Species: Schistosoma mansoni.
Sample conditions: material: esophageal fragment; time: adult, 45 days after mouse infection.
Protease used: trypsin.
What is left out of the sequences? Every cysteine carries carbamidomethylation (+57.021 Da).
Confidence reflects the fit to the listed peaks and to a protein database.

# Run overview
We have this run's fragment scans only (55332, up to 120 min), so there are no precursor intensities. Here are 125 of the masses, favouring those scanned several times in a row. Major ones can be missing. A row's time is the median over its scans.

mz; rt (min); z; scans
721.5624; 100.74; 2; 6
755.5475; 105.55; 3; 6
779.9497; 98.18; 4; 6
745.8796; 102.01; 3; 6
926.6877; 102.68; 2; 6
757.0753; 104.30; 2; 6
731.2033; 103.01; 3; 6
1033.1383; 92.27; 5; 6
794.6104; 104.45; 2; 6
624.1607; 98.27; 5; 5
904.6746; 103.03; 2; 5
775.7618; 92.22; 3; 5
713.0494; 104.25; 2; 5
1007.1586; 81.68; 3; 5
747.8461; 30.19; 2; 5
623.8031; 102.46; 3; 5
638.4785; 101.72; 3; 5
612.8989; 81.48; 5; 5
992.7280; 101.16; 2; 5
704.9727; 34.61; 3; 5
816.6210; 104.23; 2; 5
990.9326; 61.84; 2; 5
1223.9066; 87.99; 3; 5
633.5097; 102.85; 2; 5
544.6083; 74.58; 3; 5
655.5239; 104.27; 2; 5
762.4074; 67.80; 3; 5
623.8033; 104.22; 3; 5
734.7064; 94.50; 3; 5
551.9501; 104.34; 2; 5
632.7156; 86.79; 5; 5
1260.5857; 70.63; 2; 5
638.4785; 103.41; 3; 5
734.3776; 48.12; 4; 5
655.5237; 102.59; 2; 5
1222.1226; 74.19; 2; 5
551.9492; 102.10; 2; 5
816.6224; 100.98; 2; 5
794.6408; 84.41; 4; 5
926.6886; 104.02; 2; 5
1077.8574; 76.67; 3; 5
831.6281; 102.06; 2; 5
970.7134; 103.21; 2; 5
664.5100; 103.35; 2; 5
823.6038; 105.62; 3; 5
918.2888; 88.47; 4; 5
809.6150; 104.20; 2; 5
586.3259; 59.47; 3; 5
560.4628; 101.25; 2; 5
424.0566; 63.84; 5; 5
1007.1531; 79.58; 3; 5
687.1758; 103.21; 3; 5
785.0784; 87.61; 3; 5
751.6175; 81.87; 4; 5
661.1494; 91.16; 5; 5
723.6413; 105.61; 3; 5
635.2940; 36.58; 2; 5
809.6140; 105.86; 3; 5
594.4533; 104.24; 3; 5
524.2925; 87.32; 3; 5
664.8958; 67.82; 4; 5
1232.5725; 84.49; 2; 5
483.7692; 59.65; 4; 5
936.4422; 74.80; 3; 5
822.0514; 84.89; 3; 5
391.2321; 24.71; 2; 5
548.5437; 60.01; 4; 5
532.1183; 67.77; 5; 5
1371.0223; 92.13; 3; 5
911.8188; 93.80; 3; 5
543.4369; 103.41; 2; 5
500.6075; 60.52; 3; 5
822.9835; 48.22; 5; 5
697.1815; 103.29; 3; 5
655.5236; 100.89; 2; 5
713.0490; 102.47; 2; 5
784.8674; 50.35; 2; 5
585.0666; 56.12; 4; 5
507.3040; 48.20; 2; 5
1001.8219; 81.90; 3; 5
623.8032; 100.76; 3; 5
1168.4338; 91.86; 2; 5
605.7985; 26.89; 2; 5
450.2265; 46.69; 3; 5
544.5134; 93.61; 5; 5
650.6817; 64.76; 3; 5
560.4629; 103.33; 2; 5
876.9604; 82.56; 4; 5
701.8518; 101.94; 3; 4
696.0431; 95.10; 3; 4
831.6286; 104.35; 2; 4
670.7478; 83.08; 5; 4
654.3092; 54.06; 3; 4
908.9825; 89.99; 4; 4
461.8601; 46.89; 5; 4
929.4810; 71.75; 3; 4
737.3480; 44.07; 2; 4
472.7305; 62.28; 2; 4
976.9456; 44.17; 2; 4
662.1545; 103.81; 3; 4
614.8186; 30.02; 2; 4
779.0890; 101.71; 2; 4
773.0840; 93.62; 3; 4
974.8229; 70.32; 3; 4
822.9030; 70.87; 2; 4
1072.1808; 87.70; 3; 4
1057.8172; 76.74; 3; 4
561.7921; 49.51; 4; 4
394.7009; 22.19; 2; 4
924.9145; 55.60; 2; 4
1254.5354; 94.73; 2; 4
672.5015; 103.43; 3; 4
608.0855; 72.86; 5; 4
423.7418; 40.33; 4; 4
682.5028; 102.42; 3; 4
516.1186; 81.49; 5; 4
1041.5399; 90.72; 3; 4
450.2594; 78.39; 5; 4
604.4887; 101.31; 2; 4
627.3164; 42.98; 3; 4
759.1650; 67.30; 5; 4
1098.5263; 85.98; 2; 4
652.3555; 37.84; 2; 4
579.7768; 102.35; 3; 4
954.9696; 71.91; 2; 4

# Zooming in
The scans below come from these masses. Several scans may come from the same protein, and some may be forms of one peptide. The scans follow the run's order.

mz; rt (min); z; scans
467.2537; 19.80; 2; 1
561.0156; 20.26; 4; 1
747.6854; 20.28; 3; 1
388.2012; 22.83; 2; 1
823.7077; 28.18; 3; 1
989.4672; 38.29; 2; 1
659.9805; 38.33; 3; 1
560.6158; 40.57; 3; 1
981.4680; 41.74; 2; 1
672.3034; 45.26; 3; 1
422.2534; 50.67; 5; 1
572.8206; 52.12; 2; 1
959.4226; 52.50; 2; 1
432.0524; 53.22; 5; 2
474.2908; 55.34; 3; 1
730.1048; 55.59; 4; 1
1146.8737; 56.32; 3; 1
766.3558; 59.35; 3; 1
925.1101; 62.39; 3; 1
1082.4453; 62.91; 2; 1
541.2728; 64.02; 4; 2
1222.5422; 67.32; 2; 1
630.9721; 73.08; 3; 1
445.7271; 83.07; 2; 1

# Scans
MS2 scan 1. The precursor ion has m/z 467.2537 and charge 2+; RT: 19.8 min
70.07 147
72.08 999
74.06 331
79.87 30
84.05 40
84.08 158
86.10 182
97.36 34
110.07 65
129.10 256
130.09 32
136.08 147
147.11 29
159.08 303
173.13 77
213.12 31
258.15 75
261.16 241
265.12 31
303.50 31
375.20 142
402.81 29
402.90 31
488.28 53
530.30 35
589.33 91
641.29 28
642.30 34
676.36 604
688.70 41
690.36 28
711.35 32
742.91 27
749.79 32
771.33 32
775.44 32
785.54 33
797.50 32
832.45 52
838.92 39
Assignments: y1 147.11 | y2 261.16 | y3 375.20 | y4 488.28 | y5 589.33 | y6 676.36 | y7 775.44 | y8 832.45 | b2 159.08 | b3 258.15 | y1-H2O 129.10 | y1-NH3 130.09 | a1 74.06 | imm. V 72.08 | imm. K-NH3 84.08 | imm. L/I 86.10
Best hit: TGVSTLNNK
ID confidence: high
Also possible: none found

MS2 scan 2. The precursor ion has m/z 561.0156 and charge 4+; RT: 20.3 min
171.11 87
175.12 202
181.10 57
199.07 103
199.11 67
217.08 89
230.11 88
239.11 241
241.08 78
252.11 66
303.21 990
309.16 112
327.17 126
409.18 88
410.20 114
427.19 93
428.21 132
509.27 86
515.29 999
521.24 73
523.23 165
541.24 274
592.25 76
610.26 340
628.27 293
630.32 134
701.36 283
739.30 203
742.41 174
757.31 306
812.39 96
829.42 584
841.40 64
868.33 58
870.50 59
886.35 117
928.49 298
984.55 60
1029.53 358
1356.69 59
Assignments: y1 175.12 | y2 303.21 | y4 515.29 | y5 630.32 | y6 701.36 | y7 829.42 | y8 928.49 | y9 1029.53 | b2 239.11 | b4 427.19 | b5 541.24 | b6 628.27 | b7 757.31 | b8 886.35 | y7-NH3 812.39 | b4-H2O 409.18 | b5-H2O 523.23 | b6-H2O 610.26 | b7-H2O 739.30 | internal PT-CO 171.11 | internal PT-H2O 181.10 | internal SE-H2O 199.07 | internal PT 199.11 | internal SE 217.08 | internal TQ 230.11 | internal PTQ-H2O 309.16 | internal PTQ 327.17 | internal PTQT 428.21
Best hit: HTSTNSEEPTQTVQADPDKR
ID confidence: high
Also possible: none found

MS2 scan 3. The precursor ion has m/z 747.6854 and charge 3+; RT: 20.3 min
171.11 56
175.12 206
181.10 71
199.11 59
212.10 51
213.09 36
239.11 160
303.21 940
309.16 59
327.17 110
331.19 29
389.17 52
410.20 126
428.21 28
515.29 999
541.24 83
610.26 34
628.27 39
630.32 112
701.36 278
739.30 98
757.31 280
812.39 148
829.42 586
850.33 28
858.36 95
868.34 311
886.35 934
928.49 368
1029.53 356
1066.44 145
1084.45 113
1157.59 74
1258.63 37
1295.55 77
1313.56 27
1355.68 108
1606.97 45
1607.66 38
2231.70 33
The same neutral mass as scan 2, at another charge and at about the same time. Shared peaks include that scan's y1, y2, y4, y5, y6, y7, y8 and y9.
Assignments: y1 175.12 | y2 303.21 | y4 515.29 | y5 630.32 | y6 701.36 | y7 829.42 | y8 928.49 | y9 1029.53 | y10 1157.59 | y11 1258.63 | y12 1355.68 | b2 239.11 | b5 541.24 | b6 628.27 | b7 757.31 | b8 886.35 | b10 1084.45 | b12 1313.56 | y7-NH3 812.39 | b6-H2O 610.26 | b7-H2O 739.30 | b8-H2O 868.34 | b10-H2O 1066.44 | b12-H2O 1295.55 | a8 858.36 | internal PT-CO 171.11 | internal PT-H2O 181.10 | internal PT 199.11 | internal DP 213.09 | internal PTQ-H2O 309.16 | internal PTQ 327.17 | internal PTQT 428.21
Best hit: HTSTNSEEPTQTVQADPDKR
ID confidence: high
Also possible: none found

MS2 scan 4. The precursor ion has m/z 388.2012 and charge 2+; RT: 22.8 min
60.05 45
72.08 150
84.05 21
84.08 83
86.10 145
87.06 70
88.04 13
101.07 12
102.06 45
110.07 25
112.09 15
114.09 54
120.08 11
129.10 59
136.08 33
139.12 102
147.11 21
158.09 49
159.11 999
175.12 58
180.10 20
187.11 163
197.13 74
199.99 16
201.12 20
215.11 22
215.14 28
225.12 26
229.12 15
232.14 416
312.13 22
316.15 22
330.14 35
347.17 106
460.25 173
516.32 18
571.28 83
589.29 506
Assignments: y1 175.12 | y2 232.14 | y3 347.17 | y4 460.25 | y5 589.29 | b2 187.11 | b3 316.15 | y1-NH3 158.09 | y2-NH3 215.11 | y3-NH3 330.14 | y5-H2O 571.28 | a1 60.05 | a2 159.11 | internal VE-CO 201.12 | internal VE 229.12 | imm. V 72.08 | imm. E-H2O 84.05 | imm. L/I 86.10 | imm. D 88.04 | imm. E 102.06 | imm. R-NH3 112.09
Best hit: SVEIDGR
ID confidence: high
Also possible: none found

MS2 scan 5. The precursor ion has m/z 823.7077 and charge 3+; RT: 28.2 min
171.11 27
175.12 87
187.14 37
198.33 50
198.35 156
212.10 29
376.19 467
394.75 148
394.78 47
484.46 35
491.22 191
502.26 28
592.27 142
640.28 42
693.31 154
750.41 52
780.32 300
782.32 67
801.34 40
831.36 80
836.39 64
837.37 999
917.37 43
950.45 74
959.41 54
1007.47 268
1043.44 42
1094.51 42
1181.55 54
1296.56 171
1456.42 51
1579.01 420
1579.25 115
Assignments: y1 175.12 | y4 376.19 | y5 491.22 | y6 592.27 | y7 693.31 | y9 837.37 | y10 950.45 | y11 1007.47 | y12 1094.51 | y13 1181.55 | y14 1296.56 | b8 831.36 | b9 959.41 | y14-NH3++ 640.28 | b10-NH3 1043.44 | b17-H2O++ 836.39 | internal GI 171.11
Best hit: KNNSSNGEQTLDSSGIGSTTN[Deamidated]GSGR
ID confidence: high
Also possible: none found

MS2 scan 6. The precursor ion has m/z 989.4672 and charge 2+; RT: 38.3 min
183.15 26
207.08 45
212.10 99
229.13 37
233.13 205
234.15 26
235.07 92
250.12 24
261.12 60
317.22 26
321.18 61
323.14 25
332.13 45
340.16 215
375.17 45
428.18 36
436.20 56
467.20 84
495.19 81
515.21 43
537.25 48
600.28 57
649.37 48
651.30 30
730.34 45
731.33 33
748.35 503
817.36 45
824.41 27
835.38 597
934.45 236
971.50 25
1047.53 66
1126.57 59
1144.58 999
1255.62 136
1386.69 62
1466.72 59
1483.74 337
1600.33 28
Assignments: y2 234.15 | y3 321.18 | y4 436.20 | y5 537.25 | y6 651.30 | y7 748.35 | y8 835.38 | y9 934.45 | y10 1047.53 | y11 1144.58 | y13 1386.69 | y14 1483.74 | b2 235.07 | b3 332.13 | b4 495.19 | y7-H2O 730.34 | y8-H2O 817.36 | y11-H2O 1126.57 | y12-NH3 1255.62 | y14-NH3 1466.72 | a2 207.08 | a4 467.20 | internal PN 212.10 | internal PY-CO 233.13 | internal PY 261.12 | internal PNQ 340.16 | internal YPN 375.17 | internal PNTD 428.18 | internal PNTDS 515.21 | internal PYPNQ 600.28 | internal PNQPIV 649.37
Best hit: M[Oxidation]SPYPNQPIVSPNTDSSK
ID confidence: high
Also possible: none found

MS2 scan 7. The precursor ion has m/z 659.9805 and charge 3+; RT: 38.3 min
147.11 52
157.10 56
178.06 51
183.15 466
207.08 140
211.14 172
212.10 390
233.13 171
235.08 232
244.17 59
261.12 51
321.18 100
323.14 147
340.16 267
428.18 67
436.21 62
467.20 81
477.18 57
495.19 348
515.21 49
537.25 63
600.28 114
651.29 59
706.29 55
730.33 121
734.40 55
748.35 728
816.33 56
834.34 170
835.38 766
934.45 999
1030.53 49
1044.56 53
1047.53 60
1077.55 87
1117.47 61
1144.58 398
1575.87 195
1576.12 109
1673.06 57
Same neutral mass as scan 6, in a different charge state and at about the same time. Shared peaks include scan 6's y4, y5, y6, y7, y8, y9, y10 and y11.
Assignments: y1 147.11 | y3 321.18 | y4 436.21 | y5 537.25 | y6 651.29 | y7 748.35 | y8 835.38 | y9 934.45 | y10 1047.53 | y11 1144.58 | b2 235.08 | b4 495.19 | b6 706.29 | b7 834.34 | y7-H2O 730.33 | b4-H2O 477.18 | b7-H2O 816.33 | a2 207.08 | a4 467.20 | internal PI-CO 183.15 | internal PI 211.14 | internal PN 212.10 | internal PY-CO 233.13 | internal PY 261.12 | internal PNQ 340.16 | internal PNTD 428.18 | internal PNTDS 515.21 | internal PYPNQ 600.28
Best hit: M[Oxidation]SPYPNQPIVSPNTDSSK
ID confidence: high
Also possible: none found

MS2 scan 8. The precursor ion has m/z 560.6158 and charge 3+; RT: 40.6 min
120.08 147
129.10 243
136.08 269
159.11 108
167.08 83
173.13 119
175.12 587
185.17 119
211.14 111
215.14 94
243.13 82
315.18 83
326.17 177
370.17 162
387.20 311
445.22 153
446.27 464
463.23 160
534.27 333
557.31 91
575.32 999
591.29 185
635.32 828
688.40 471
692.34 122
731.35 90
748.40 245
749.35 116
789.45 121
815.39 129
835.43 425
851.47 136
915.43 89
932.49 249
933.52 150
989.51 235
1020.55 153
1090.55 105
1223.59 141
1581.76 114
Assignments: y1 175.12 | y4 446.27 | y5 575.32 | y6 688.40 | y7 851.47 | y5-H2O 557.31 | imm. Y 136.08
Best hit: MPVKN[Deamidated]EEYIEASIR
ID confidence: medium
Also possible: MPVKNEEYIEASIR at M+1 [very low]
A deamidated peptide is hard to tell from a heavier isotope of the unmodified one.

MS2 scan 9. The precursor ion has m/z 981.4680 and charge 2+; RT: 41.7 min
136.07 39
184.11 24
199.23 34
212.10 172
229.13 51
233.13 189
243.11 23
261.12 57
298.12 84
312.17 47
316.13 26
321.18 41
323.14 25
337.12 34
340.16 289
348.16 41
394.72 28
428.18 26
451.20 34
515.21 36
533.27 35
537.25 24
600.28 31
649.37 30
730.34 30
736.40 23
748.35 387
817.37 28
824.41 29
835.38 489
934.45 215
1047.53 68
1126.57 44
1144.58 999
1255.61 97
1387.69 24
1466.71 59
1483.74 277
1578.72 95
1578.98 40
Compared with scan 7, the neutral mass is about 16.00 Da lighter. The peaks in common include that scan's y3, y5, y7, y8, y9, y10 and y11.
Assignments: y3 321.18 | y5 537.25 | y7 748.35 | y8 835.38 | y9 934.45 | y10 1047.53 | y11 1144.58 | y14 1483.74 | b3 316.13 | y7-H2O 730.34 | y8-H2O 817.37 | y11-H2O 1126.57 | y12-NH3 1255.61 | y14-NH3 1466.71 | b3-H2O 298.12 | internal PN-CO 184.11 | internal PN 212.10 | internal PY-CO 233.13 | internal NQ 243.11 | internal PY 261.12 | internal PNQ 340.16 | internal SPY 348.16 | internal PNTD 428.18 | internal PNTDS 515.21 | internal PYPNQ 600.28 | internal PNQPIV 649.37 | imm. Y 136.07
Best hit: MSPYPNQPIVSPNTDSSK
ID confidence: high
Also possible: none found

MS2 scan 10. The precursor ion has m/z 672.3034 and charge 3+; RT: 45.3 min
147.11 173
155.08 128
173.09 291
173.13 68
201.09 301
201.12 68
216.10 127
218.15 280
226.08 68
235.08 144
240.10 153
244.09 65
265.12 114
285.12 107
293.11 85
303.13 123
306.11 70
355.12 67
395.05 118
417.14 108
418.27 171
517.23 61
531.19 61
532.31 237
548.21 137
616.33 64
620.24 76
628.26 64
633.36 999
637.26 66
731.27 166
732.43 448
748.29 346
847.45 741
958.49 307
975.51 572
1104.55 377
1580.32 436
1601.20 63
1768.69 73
Assignments: y1 147.11 | y2 218.15 | y4 418.27 | y5 532.31 | y6 633.36 | y7 732.43 | y8 847.45 | y9 975.51 | y10 1104.55 | b2 201.09 | b6 620.24 | b7 748.29 | y2-NH3 201.12 | y6-NH3 616.33 | y9-NH3 958.49 | b4-H2O 417.14 | b7-NH3 731.27 | a2 173.09 | internal TN 216.10 | internal SM[Oxidation] 235.08 | internal QD 244.09 | internal YE-CO 265.12 | internal TNS-H2O 285.12 | internal YE 293.11 | internal TNS 303.13 | internal SM[Oxidation]A 306.11
Best hit: AESM[Oxidation]ANQYEQDVTNSIAK
ID confidence: high
Also possible: none found

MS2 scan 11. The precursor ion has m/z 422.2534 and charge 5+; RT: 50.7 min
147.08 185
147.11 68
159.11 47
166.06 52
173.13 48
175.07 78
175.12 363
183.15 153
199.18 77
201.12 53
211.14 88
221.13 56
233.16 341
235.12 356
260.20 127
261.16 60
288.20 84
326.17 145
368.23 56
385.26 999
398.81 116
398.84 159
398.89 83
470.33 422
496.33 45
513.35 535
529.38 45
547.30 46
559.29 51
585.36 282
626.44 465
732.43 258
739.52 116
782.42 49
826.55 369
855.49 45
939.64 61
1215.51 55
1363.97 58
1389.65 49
Assignments: y1 175.12 | y2 288.20 | y3 385.26 | y4 513.35 | y5 626.44 | y6 739.52 | y7 826.55 | y8 939.64 | y3-NH3 368.23 | y4-NH3 496.33 | a2 159.11 | internal SS-CO 147.08 | internal LS-CO 173.13 | internal SS 175.07 | internal PI-CO 183.15 | internal LS 201.12 | internal PI 211.14 | internal PH 235.12
Best hit: VSSGVKPHTFQLSLLKPIR
ID confidence: fairly high
Also possible: none found

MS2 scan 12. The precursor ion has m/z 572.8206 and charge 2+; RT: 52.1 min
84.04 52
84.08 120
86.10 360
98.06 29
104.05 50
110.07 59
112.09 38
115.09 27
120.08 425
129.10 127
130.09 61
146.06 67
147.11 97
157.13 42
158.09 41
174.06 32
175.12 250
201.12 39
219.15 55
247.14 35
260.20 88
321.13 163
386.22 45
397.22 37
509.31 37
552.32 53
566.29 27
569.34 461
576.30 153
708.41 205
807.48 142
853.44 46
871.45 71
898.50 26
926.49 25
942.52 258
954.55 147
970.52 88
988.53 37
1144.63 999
Assignments: y1 175.12 | y5 569.34 | b1 174.06 | b2 321.13 | b4 576.30 | b7 871.45 | b8 970.52 | y1-NH3 158.09 | y5-NH3 552.32 | y6-NH3 708.41 | y7-NH3 807.48 | y8-NH3 954.55 | b7-H2O 853.44 | a1 146.06 | a8 942.52 | parent 1144.63 | internal TV 201.12 | internal FV-CO 219.15 | internal FV 247.14 | imm. M 104.05 | imm. R-NH3 112.09 | imm. F 120.08
Best hit: [Acetyl]-MFVRPPTVR
ID confidence: high
Also possible: none found

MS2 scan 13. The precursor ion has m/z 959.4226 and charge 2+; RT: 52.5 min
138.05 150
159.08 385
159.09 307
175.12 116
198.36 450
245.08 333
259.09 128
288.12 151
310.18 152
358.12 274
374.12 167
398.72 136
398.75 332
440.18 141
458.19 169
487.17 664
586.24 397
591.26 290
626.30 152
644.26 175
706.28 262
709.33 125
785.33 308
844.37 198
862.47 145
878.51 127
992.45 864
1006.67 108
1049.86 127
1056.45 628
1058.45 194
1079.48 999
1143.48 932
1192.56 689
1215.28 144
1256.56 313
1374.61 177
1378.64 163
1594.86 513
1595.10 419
Assignments: no ion series assigned
Best hit: no confident match

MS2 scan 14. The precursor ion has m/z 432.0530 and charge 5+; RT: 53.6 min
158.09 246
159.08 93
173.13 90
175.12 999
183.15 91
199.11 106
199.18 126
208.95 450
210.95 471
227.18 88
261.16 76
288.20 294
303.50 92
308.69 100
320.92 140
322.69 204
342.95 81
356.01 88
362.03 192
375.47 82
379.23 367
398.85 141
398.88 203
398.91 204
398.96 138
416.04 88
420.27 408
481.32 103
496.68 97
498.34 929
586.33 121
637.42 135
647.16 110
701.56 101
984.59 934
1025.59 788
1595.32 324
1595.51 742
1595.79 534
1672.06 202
Assignments: y1 175.12 | y2 288.20 | y4 498.34 | y7++ 420.27 | y9 1025.59 | b5++ 322.69 | b6++ 379.23 | b8 984.59 | y1-NH3 158.09 | y4-NH3 481.32 | y5-NH3 637.42 | b10-NH3++ 586.33 | internal IL-CO 199.18 | internal IL 227.18
Best hit: RRPPHILNFGEANRPLLR
ID confidence: fairly high
Also possible: none found

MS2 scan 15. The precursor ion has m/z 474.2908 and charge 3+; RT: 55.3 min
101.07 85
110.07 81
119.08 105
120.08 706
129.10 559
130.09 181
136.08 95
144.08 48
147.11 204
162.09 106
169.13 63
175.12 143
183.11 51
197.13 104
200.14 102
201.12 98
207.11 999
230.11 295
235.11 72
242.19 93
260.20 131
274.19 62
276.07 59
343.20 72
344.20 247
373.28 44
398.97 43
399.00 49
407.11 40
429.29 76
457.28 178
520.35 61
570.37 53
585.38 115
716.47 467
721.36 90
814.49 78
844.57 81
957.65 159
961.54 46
Assignments: y1 147.11 | y2 260.20 | y3 373.28 | y4 520.35 | y6 716.47 | y7 844.57 | y8 957.65 | b2 235.11 | y1-H2O 129.10 | y1-NH3 130.09 | y2-H2O 242.19 | b6-H2O++ 344.20 | a2 207.11 | internal PV-CO 169.13 | internal PV 197.13 | internal TQ 230.11 | internal TQL 343.20 | internal PVFI 457.28 | internal PVFII 570.37 | imm. Q 101.07 | imm. F 120.08
Best hit: SFTQLKPVFIIK
ID confidence: high
Also possible: none found

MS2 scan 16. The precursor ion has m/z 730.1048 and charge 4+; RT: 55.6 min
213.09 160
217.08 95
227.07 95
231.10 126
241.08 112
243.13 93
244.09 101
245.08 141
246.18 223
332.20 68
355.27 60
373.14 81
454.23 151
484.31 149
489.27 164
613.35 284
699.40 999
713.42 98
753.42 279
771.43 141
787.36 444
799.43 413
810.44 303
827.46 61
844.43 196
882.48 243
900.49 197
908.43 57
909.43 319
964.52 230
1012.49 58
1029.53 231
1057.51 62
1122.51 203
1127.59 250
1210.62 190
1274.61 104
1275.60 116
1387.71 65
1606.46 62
Assignments: y2 246.18 | y4 489.27 | y6 699.40 | y7 827.46 | y8 964.52 | y9 1127.59 | y10 1274.61 | y11 1387.71 | b3 355.27 | b4 484.31 | b5 613.35 | b6 799.43 | b7 900.49 | b8 1029.53 | y7-NH3 810.44 | y10-CH4SO 1210.62 | b7-H2O 882.48 | b8-NH3 1012.49 | internal TE-H2O 213.09 | internal ED-CO 217.08 | internal ED-H2O 227.07 | internal TE 231.10 | internal LE 243.13 | internal NE 244.09 | internal ED 245.08 | internal DEQ 373.14 | internal PINE 454.23
Best hit: KLLEEWTEEDEQLM[Oxidation]YHQPINEVK
ID confidence: high
Also possible: none found

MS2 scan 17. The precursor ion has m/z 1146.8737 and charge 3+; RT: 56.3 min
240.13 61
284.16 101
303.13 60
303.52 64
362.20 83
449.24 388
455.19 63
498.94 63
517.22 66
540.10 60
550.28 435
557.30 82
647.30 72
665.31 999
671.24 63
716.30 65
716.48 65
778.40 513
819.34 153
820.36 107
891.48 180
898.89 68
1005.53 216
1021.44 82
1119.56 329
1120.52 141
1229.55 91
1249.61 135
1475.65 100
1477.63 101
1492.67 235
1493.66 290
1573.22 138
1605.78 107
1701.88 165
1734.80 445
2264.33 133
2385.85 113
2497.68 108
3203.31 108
Assignments: y3 362.20 | y4 449.24 | y5 550.28 | y6 665.31 | y7 778.40 | y8 891.48 | y9 1005.53 | y10 1119.56 | y13 1492.67 | y14 1605.78 | y15 1734.80 | b8 820.36 | b10 1021.44 | y6-H2O 647.30 | y13-NH3 1475.65 | b3-H2O 284.16 | internal SSQ 303.13
Best hit: TTVSSQDTSNVSGGVNGIEIDEENNLIDTSNTK
ID confidence: fairly high
Also possible: none found

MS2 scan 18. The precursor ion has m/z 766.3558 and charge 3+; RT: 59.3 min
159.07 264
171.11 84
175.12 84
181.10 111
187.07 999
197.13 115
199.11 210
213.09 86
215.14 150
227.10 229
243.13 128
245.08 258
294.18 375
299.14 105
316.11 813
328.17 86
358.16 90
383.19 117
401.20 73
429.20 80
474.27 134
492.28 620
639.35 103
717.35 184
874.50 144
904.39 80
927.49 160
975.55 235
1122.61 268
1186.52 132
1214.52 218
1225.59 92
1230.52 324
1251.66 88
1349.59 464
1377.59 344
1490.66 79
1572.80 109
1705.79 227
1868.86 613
Assignments: y2 294.18 | y4 492.28 | y5 639.35 | y14 1705.79 | y15 1868.86 | b2 187.07 | b3 316.11 | b4 429.20 | y4-H2O 474.27 | y10-NH3 1225.59 | a2 159.07 | a4 401.20 | internal PT-CO 171.11 | internal PT-H2O 181.10 | internal PT 199.11 | internal EI-CO 215.14 | internal EI 243.13 | internal DE 245.08 | internal DEI 358.16
Best hit: ADEIYYGNERDFANFPTFK
ID confidence: fairly high
Also possible: none found
Likely interfering peptide: LAPEFTSAAQIISGK, 2+, precursor 766.92. Ions: y9 874.50 | y10 975.55 | y11 1122.61 | y12 1251.66

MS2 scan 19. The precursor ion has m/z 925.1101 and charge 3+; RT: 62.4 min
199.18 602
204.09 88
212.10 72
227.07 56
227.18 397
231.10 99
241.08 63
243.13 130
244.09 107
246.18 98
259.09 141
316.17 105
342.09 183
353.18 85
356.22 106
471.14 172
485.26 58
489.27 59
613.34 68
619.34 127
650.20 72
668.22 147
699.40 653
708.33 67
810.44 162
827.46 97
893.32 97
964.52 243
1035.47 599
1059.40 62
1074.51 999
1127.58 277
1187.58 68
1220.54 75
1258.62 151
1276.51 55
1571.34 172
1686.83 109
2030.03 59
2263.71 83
Compared with scan 16, the neutral mass is about 144.08 Da lighter. The peaks in common include scan 16's y2, y4, y6, y7, y8 and y9.
Assignments: y2 246.18 | y4 489.27 | y6 699.40 | y7 827.46 | y8 964.52 | y9 1127.58 | y10 1258.62 | b2 227.18 | b3 356.22 | b4 485.26 | y7-NH3 810.44 | a2 199.18 | internal TE 231.10 | internal EE-H2O 241.08 | internal LE 243.13 | internal NE 244.09 | internal EE 259.09
Best hit: LLEEWTEEDEQLMYHQPINEVK
ID confidence: fairly high
Also possible: none found

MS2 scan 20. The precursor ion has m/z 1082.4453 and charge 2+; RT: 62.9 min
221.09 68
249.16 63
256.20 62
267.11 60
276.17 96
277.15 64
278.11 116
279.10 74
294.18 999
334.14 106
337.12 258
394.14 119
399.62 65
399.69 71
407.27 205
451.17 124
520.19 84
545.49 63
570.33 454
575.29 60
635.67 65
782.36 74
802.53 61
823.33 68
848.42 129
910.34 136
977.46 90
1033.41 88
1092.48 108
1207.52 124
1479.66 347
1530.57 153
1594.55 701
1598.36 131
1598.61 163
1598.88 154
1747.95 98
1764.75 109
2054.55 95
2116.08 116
Assignments: y2 294.18 | y3 407.27 | y4 570.33 | y6 848.42 | y7 977.46 | y8 1092.48 | y9 1207.52 | y12 1479.66 | b2 337.12 | b3 394.14 | b4 451.17 | b14 1594.55 | y2-H2O 276.17 | y2-NH3 277.15 | b5-H2O 520.19 | b14-CH4SO 1530.57 | internal YG 221.09 | internal YGG 278.11 | internal YD 279.10
Best hit: [Acetyl]-MYGGSM[Oxidation]SGKDDEYDYLFK
ID confidence: high
Also possible: none found

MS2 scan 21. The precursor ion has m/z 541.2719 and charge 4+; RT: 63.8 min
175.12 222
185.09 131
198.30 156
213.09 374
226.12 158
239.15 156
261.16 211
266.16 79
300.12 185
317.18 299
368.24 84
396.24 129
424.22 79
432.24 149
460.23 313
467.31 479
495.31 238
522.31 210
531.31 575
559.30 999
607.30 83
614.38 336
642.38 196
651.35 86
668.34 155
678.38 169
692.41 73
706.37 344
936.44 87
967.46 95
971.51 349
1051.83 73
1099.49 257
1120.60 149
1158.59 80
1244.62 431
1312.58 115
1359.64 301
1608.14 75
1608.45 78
Assignments: y2 261.16 | y3 424.22 | y5 668.34 | y7 971.51 | y9 1244.62 | y10 1359.64 | b4 460.23 | b5 559.30 | b6 706.37 | b2-NH3 239.15 | b4-CH4SO 396.24 | b5-CH4SO 495.31 | b6-CH4SO 642.38 | a4 432.24 | a5 531.31 | a6 678.38 | internal PDS 300.12
Best hit: VRM[Oxidation]GVFPDSWFRPFYNK
ID confidence: high
Also possible: none found

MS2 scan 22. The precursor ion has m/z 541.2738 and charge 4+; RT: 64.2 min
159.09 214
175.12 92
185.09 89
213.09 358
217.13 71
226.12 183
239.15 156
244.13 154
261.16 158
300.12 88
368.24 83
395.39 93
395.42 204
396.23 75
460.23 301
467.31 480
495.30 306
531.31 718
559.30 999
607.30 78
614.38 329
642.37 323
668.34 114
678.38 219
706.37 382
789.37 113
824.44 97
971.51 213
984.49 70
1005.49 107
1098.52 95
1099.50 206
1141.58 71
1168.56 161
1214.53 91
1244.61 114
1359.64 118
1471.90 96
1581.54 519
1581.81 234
The same precursor as scan 21 and at about the same time. Shared peaks include scan 21's b4, b5, b6, y2, y5, y7, y9 and y10.
Assignments: y2 261.16 | y5 668.34 | y6 824.44 | y7 971.51 | y9 1244.61 | y10 1359.64 | b4 460.23 | b5 559.30 | b6 706.37 | b9 1005.49 | y2-NH3 244.13 | b2-NH3 239.15 | b4-CH4SO 396.23 | b5-CH4SO 495.30 | b6-CH4SO 642.37 | a5 531.31 | a6 678.38 | internal PDS 300.12 | internal PDSWFR 789.37 | imm. W 159.09
Best hit: VRM[Oxidation]GVFPDSWFRPFYNK
ID confidence: high
Also possible: none found

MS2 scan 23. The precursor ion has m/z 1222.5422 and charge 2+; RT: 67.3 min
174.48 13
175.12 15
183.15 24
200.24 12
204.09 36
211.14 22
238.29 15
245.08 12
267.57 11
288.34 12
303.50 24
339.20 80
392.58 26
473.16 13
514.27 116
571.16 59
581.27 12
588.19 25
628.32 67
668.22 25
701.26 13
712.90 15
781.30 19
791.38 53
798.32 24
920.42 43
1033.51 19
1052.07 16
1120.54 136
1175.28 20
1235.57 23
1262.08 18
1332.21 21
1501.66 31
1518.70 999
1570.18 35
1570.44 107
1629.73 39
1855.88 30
Assignments: no ion series assigned
Best hit: no reliable match

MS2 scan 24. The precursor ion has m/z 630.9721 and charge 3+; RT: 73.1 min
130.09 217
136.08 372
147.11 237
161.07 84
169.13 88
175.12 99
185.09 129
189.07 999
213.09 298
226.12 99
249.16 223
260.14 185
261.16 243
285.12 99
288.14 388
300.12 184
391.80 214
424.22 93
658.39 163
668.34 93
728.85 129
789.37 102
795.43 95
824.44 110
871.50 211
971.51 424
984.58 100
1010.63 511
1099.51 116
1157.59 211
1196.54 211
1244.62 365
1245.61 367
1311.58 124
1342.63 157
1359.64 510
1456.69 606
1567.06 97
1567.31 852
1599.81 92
Against scan 21, this peptide measures about 271.16 Da lighter. Recurring here: scan 21's y2, y3, y5, y7, y9 and y10. Shifted by that mass: that scan's b4 to 189.07 (b2 here), b5 to 288.14 (b3 here).
Assignments: y1 147.11 | y2 261.16 | y3 424.22 | y5 668.34 | y6 824.44 | y7 971.51 | y8 1157.59 | y9 1244.62 | y10 1359.64 | y11 1456.69 | y11++ 728.85 | b2 189.07 | b3 288.14 | y1-NH3 130.09 | y10-NH3 1342.63 | a2 161.07 | a3 260.14 | internal PD-CO 185.09 | internal PD 213.09 | internal PDS 300.12 | internal PDSWFR 789.37 | imm. Y 136.08
Best hit: MGVFPDSWFRPFYNK
ID confidence: high
Also possible: none found

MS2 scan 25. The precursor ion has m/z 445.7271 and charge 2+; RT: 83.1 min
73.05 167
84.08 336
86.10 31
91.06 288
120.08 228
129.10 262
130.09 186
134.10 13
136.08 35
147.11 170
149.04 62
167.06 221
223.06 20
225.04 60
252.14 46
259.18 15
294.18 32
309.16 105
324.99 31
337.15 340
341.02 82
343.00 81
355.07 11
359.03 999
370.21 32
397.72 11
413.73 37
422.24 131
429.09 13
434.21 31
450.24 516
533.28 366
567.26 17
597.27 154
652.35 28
Assignments: no ion series assigned
Best hit: unassigned

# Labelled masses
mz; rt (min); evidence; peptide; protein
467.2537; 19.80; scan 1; TGVSTLNNK; HTH La-type RNA-binding domain-containing protein (A0A3Q0KF80)
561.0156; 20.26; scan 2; HTSTNSEEPTQTVQADPDKR; HTH La-type RNA-binding domain-containing protein (A0A3Q0KF80)
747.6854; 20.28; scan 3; HTSTNSEEPTQTVQADPDKR; HTH La-type RNA-binding domain-containing protein (A0A3Q0KF80)
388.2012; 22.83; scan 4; SVEIDGR; Ras-related protein Rab-25 (A0AA82N7T2)
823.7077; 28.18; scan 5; KNNSSNGEQTLDSSGIGSTTN[Deamidated]GSGR; HTH La-type RNA-binding domain-containing protein (A0A3Q0KF80)
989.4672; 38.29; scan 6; M[Oxidation]SPYPNQPIVSPNTDSSK; Ras-related protein Rab-25 (A0AA82N7T2)
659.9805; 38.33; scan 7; M[Oxidation]SPYPNQPIVSPNTDSSK; Ras-related protein Rab-25 (A0AA82N7T2)
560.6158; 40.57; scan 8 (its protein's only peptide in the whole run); MPVKN[Deamidated]EEYIEASIR (uncertain); ER membrane protein complex subunit 10 (A0A3Q0KIG7) (rests on one peptide)
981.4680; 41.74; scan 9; MSPYPNQPIVSPNTDSSK; Ras-related protein Rab-25 (A0AA82N7T2)
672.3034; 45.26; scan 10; AESM[Oxidation]ANQYEQDVTNSIAK; ATP synthase subunit b (G4VJX8)
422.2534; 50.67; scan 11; VSSGVKPHTFQLSLLKPIR; HTH La-type RNA-binding domain-containing protein (A0A3Q0KF80)
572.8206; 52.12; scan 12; [Acetyl]-MFVRPPTVR; HTH La-type RNA-binding domain-containing protein (A0A3Q0KF80)
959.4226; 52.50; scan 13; unlabelled; -
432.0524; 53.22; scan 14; RRPPHILNFGEANRPLLR; HTH La-type RNA-binding domain-containing protein (A0A3Q0KF80)
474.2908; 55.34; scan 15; SFTQLKPVFIIK; PBPe domain-containing protein (A0A3Q0KG89)
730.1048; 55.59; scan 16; KLLEEWTEEDEQLM[Oxidation]YHQPINEVK; ATP synthase subunit b (G4VJX8)
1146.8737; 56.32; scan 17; TTVSSQDTSNVSGGVNGIEIDEENNLIDTSNTK; HTH La-type RNA-binding domain-containing protein (A0A3Q0KF80)
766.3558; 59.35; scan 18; ADEIYYGNERDFANFPTFK; ATP synthase subunit b (G4VJX8)
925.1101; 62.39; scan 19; LLEEWTEEDEQLMYHQPINEVK; ATP synthase subunit b (G4VJX8)
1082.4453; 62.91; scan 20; [Acetyl]-MYGGSM[Oxidation]SGKDDEYDYLFK; a variant or close relative of Ras-related protein Rab-25 (A0AA82N7T2)
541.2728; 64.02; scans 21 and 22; VRM[Oxidation]GVFPDSWFRPFYNK; ATP synthase subunit b (G4VJX8)
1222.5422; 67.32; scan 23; unlabelled; -
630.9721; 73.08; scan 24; MGVFPDSWFRPFYNK; ATP synthase subunit b (G4VJX8)
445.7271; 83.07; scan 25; unlabelled; -

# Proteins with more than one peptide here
- Scans 1, 2, 3, 5, 11, 12, 14 and 17: 7 peptides of HTH La-type RNA-binding domain-containing protein (A0A3Q0KF80). These scans cover residues 1-9, 16-33, 157-175, 196-215, 226-250, 377-409 and 422-430 of its 519 residues.
- Scans 4, 6, 7, 9 and 20: 3 peptides of Ras-related protein Rab-25 (A0AA82N7T2) or of its close relatives.
- Scans 10, 16, 18, 19, 21, 22 and 24: 6 peptides of ATP synthase subunit b (G4VJX8). These scans cover residues 47-64, 68-86, 94-110 and 162-184 of its 297 residues.